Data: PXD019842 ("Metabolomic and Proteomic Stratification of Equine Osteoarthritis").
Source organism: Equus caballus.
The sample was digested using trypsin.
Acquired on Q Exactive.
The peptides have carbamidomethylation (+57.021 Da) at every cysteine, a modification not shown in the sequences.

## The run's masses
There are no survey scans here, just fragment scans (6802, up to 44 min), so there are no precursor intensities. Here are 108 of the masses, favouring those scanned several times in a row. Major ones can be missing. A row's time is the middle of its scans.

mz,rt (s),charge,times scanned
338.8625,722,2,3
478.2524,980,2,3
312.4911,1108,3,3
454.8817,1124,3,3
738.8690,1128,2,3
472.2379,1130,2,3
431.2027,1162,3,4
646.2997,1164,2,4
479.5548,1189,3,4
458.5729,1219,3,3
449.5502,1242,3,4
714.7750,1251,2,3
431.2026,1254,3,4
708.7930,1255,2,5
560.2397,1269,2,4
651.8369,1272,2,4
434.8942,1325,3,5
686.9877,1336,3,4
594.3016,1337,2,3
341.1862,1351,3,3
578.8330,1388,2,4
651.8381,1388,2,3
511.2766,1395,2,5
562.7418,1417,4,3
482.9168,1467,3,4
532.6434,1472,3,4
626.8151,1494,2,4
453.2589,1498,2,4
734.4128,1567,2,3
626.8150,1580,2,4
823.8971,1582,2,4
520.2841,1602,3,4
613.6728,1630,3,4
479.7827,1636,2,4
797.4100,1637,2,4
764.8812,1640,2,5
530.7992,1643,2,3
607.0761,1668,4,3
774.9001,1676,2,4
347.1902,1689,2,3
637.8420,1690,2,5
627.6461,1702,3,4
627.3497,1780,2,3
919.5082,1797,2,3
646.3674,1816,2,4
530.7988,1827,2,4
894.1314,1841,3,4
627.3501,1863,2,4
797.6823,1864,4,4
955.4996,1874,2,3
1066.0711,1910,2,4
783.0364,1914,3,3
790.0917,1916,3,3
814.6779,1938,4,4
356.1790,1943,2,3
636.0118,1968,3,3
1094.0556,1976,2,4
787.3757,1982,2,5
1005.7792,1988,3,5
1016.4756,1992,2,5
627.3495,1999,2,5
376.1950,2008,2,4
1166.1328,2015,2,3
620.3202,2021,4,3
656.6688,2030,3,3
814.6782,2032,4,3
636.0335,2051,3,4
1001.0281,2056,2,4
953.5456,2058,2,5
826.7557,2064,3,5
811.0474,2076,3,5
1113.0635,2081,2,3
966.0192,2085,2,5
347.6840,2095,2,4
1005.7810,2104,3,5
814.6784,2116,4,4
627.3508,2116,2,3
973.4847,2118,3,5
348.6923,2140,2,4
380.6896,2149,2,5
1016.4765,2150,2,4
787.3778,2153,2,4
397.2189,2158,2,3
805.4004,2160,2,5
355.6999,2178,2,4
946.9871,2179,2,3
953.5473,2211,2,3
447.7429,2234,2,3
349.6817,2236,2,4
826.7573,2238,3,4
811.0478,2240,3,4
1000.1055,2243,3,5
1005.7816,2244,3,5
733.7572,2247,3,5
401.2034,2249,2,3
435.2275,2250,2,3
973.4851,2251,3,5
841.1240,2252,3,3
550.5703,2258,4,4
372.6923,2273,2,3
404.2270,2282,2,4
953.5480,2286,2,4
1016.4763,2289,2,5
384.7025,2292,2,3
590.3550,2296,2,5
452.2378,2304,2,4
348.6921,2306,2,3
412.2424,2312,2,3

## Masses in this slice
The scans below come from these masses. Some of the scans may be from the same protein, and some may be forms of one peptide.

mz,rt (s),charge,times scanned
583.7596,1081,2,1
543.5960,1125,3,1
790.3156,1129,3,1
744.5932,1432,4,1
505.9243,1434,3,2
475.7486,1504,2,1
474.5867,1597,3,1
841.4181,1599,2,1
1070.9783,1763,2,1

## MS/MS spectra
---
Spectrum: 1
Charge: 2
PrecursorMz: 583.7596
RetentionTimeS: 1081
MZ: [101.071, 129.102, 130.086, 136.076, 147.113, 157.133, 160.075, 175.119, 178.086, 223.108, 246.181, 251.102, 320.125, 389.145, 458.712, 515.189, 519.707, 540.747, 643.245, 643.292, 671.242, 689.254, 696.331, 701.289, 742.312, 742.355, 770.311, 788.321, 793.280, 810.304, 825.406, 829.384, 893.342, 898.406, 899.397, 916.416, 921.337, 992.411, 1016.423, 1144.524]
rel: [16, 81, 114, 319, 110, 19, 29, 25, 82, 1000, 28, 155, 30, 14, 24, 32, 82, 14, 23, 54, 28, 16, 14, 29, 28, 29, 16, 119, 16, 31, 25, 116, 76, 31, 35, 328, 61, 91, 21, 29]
Candidate: no reliable match

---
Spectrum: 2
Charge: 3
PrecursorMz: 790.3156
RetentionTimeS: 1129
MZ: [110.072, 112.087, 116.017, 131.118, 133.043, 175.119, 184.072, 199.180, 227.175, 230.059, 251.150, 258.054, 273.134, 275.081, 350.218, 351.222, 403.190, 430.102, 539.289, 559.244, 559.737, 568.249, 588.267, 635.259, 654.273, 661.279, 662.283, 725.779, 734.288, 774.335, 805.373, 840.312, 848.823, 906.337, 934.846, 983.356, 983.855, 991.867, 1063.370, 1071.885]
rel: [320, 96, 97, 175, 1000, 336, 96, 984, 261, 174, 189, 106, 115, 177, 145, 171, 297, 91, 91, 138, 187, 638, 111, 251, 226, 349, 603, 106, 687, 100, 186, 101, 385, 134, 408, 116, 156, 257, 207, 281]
Candidate: LLCNGDNDCGDQSDEANCRR (0.99)
What each peak is: Imm-R-NH3 (112.087) | Imm-C(cam) (133.043) | y1 (175.119) | a2 (199.180) | b2 (227.175) | internal-CN (275.081) | y6(2+) (403.190) | y9-H2O(2+) (559.244) | y9-NH3(2+) (559.737) | y9(2+) (568.249) | y4-NH3 (588.267) | y11(2+) (654.273) | y12-NH3(2+) (725.779) | y12(2+) (734.288) | y6 (805.373) | y14-NH3(2+) (840.312) | y14(2+) (848.823) | y15(2+) (906.337) | y16(2+) (934.846) | y17-NH3(2+) (983.356) | y17-NH3(2+) M+1 (983.855) | y17(2+) (991.867) | y18-NH3(2+) (1063.370) | y18(2+) (1071.885)

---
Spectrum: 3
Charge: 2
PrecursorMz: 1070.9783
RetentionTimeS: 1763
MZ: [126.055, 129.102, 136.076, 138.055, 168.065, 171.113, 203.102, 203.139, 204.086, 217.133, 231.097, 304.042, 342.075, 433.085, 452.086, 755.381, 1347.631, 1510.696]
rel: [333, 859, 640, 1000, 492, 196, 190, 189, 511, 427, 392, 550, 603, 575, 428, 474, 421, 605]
Candidate: TEEDGVYSLNYDGYNVFR (0.60)
What each peak is: Imm-Y (136.076) | a2 (203.102) | b2 (231.097) | y6 (755.381) | y11 (1347.631) | y12 (1510.696)

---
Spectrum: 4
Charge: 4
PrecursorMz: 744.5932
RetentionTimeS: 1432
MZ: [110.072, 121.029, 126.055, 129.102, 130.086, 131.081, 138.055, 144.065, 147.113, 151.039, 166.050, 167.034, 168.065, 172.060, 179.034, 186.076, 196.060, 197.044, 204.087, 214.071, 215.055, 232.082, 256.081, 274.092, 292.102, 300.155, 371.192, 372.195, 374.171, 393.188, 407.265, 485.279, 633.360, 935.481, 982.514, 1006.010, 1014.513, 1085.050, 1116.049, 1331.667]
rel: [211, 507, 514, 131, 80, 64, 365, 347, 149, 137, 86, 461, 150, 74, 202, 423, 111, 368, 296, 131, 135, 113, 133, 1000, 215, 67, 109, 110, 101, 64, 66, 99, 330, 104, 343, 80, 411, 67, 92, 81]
Candidate: unidentified

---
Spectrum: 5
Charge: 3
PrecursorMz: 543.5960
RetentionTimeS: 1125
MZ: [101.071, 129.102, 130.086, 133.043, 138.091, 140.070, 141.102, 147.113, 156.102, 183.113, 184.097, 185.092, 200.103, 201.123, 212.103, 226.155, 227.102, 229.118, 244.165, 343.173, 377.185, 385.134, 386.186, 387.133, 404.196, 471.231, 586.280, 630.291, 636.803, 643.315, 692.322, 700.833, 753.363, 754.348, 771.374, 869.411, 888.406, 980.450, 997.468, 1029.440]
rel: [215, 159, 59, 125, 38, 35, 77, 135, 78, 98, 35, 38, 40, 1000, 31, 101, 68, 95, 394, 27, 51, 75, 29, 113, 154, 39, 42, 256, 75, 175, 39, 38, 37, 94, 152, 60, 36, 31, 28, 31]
Candidate: DLQTAQRADPECPK (0.99)
What each peak is: Imm-Q (101.071) | y1-H2O (129.102) | y1-NH3 (130.086) | Imm-C(cam) (133.043) | y1 (147.113) | internal-AQ (200.103) | a2 (201.123) | y2-H2O (226.155) | internal-PE (227.102) | b2 (229.118) | y2 (244.165) | internal-RAD (343.173) | y3-H2O (386.186) | internal-PEC (387.133) | y3 (404.196) | internal-QRAD (471.231) | y10(2+) (586.280) | y5 (630.291) | y11(2+) (636.803) | y12-NH3(2+) (692.322) | y12(2+) (700.833)

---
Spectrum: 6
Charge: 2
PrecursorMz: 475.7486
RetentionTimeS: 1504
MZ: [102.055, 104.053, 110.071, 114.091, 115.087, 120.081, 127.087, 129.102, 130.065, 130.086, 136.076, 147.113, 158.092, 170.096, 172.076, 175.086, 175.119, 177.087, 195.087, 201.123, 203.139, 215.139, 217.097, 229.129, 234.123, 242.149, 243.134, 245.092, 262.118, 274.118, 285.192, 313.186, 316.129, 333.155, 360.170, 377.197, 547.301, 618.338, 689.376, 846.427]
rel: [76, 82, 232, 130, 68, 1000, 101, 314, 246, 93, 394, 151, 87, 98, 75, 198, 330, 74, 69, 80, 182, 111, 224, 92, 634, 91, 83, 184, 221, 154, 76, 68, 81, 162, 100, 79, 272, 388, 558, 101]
Candidate: NFAAGIMAR (0.99)
What each peak is: Imm-M (104.053) | Imm-F (120.081) | y1-NH3 (158.092) | y1 (175.119) | y2-NH3 (229.129) | a2 (234.123) | internal-AGI (242.149) | b2-NH3 (245.092) | b2 (262.118) | internal-AAGI (313.186) | b3-NH3 (316.129) | b3 (333.155) | y3-NH3 (360.170) | y3 (377.197) | y5 (547.301) | y6 (618.338) | y7 (689.376)

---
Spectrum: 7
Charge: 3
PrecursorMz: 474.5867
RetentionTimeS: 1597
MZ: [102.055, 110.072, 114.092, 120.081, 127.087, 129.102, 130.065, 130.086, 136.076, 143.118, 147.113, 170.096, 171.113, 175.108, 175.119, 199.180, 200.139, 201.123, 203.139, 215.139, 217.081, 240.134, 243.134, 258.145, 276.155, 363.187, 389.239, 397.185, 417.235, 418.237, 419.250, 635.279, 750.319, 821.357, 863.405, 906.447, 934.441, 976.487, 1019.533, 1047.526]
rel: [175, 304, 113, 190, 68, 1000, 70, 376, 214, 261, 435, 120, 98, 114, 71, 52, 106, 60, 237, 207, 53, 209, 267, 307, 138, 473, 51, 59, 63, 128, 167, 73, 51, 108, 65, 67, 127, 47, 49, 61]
Candidate: VAEYRDWILEK (0.90)
What each peak is: Imm-E (102.055) | y1-H2O (129.102) | y1-NH3 (130.086) | Imm-Y (136.076) | a2 (143.118) | y1 (147.113) | b2 (171.113) | y2-H2O (258.145) | y2 (276.155) | y3 (389.239)

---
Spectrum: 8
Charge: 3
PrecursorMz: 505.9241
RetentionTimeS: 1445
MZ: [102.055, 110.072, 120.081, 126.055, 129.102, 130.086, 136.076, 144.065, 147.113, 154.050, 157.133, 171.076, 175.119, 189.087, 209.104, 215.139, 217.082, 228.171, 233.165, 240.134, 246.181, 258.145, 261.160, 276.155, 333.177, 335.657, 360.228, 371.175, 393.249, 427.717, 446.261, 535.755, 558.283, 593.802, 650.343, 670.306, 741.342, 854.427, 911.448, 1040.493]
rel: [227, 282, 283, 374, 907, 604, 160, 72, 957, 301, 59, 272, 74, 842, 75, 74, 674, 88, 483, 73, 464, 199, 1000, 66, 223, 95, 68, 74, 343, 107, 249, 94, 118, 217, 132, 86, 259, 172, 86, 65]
Candidate: SEIAHRFNDLGEK (0.99)
What each peak is: Imm-E (102.055) | Imm-H (110.072) | Imm-F (120.081) | y1-H2O (129.102) | y1-NH3 (130.086) | y1 (147.113) | a2 (189.087) | internal-AH (209.104) | b2 (217.082) | y2-H2O (258.145) | y2 (276.155) | y3 (333.177) | y4 (446.261) | b9(2+) (535.755) | y9(2+) (558.283) | y10(2+) (593.802) | y11(2+) (650.343)

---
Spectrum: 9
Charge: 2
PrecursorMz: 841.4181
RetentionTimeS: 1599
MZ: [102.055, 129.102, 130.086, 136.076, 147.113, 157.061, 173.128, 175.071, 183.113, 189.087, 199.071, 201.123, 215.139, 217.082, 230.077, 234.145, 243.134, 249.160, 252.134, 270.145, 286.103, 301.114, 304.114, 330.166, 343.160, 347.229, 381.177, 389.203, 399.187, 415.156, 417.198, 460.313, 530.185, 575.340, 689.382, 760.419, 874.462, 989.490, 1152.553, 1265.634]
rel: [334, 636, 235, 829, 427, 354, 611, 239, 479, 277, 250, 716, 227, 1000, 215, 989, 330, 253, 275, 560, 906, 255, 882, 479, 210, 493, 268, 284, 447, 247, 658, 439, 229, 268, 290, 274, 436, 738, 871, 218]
Candidate: ISSELYDNANDLLSK (0.99)
What each peak is: Imm-E (102.055) | y1-H2O (129.102) | y1-NH3 (130.086) | Imm-Y (136.076) | y1 (147.113) | internal-SS-H2O (157.061) | a2 (173.128) | internal-SS (175.071) | b2-H2O (183.113) | internal-SE-CO (189.087) | internal-SE-H2O (199.071) | b2 (201.123) | internal-EL-CO (215.139) | internal-SE (217.082) | internal-DN (230.077) | y2 (234.145) | internal-EL (243.134) | b3-H2O (270.145) | internal-SSE-H2O (286.103) | internal-DNA (301.114) | internal-SSE (304.114) | internal-SEL (330.166) | internal-NDL (343.160) | y3 (347.229) | a4 (389.203) | b4-H2O (399.187) | internal-DNAN (415.156) | b4 (417.198) | y4 (460.313) | y5 (575.340) | y6 (689.382) | y7 (760.419) | y8 (874.462) | y9 (989.490) | y10 (1152.553) | y11 (1265.634)

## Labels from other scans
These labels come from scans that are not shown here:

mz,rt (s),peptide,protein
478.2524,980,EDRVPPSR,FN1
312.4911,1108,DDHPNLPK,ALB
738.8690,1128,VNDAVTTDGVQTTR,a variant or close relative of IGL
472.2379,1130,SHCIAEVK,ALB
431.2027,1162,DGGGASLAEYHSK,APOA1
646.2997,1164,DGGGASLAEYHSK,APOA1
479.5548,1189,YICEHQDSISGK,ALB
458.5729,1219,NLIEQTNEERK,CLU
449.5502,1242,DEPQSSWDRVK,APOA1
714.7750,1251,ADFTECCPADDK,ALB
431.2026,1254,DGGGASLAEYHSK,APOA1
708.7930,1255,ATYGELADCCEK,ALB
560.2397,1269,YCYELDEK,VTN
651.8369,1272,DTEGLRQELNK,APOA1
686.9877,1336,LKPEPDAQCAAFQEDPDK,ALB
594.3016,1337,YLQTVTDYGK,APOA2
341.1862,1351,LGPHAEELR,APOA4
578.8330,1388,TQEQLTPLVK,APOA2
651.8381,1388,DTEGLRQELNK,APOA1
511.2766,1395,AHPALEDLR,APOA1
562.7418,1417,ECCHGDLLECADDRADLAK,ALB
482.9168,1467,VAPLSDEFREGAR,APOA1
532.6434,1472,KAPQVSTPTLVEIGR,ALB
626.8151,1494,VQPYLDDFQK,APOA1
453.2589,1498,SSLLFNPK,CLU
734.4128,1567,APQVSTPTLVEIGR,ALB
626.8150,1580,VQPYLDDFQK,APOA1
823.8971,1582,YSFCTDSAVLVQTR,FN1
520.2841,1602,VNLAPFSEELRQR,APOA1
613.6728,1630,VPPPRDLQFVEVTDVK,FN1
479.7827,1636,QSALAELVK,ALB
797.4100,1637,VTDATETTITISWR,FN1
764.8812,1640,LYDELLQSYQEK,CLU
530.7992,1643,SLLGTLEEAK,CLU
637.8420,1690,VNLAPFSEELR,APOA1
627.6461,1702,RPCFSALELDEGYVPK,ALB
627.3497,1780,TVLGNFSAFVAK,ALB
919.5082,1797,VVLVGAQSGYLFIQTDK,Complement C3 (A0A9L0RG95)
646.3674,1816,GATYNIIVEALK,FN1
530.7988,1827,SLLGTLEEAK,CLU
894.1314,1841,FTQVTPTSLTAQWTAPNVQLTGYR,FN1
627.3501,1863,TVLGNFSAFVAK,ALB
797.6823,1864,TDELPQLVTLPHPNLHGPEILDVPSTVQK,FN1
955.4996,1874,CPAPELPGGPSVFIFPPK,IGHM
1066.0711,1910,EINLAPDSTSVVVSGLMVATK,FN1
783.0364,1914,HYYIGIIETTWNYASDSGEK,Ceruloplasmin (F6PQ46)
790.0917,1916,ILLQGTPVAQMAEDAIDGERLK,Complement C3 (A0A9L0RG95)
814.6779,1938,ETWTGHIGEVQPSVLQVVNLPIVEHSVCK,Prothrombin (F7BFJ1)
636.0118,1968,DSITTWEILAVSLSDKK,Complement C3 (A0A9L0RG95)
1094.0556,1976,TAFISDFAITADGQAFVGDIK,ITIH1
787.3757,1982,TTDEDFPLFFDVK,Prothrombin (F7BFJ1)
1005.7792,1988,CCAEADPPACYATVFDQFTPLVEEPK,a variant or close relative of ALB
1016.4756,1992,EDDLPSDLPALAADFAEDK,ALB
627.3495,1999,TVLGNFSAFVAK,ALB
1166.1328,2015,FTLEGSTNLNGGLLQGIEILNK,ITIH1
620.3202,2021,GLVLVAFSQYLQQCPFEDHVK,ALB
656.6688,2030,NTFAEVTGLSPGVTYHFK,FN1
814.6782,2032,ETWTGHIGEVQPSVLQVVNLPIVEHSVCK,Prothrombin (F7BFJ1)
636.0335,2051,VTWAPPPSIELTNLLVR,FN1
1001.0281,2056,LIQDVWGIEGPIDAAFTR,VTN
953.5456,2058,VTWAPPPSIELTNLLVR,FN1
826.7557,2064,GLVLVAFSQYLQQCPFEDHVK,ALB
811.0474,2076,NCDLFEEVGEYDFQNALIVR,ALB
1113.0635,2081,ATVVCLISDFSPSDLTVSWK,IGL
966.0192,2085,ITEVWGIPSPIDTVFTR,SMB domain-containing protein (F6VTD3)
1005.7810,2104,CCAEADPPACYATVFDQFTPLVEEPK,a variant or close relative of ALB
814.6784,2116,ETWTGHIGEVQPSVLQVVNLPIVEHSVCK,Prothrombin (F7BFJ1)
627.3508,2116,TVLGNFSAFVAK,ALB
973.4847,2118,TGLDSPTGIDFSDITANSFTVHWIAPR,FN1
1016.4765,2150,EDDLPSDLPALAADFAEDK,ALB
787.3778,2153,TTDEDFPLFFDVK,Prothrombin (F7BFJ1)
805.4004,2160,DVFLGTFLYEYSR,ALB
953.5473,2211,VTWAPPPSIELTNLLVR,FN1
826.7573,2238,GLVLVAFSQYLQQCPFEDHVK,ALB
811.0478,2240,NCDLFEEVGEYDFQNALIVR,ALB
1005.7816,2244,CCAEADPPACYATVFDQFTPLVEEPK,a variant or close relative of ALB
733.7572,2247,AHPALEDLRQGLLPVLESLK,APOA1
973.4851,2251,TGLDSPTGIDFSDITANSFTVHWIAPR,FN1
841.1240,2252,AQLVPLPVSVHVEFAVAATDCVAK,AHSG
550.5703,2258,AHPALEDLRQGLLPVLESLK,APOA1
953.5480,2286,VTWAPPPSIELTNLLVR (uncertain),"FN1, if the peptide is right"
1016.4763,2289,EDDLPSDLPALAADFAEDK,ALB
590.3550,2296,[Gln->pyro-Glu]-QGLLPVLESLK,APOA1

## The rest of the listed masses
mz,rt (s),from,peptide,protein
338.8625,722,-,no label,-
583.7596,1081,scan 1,no label,-
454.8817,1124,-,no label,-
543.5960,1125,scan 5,DLQTAQRADPECPK,Complement C3 (A0A9L0RG95)
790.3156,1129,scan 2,LLCNGDNDCGDQSDEANCRR,C8B
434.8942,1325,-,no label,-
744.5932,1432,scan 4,no label,-
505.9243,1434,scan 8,SEIAHRFNDLGEK,ALB
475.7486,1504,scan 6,NFAAGIMAR,ITIH4
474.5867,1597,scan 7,VAEYRDWILEK,KLKB1
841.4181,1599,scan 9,ISSELYDNANDLLSK,C8A
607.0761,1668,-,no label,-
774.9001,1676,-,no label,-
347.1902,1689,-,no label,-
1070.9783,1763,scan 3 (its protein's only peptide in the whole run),TEEDGVYSLNYDGYNVFR (uncertain),"Major allergen Equ c 1 (Q95182), if the peptide is right (rests on one peptide)"
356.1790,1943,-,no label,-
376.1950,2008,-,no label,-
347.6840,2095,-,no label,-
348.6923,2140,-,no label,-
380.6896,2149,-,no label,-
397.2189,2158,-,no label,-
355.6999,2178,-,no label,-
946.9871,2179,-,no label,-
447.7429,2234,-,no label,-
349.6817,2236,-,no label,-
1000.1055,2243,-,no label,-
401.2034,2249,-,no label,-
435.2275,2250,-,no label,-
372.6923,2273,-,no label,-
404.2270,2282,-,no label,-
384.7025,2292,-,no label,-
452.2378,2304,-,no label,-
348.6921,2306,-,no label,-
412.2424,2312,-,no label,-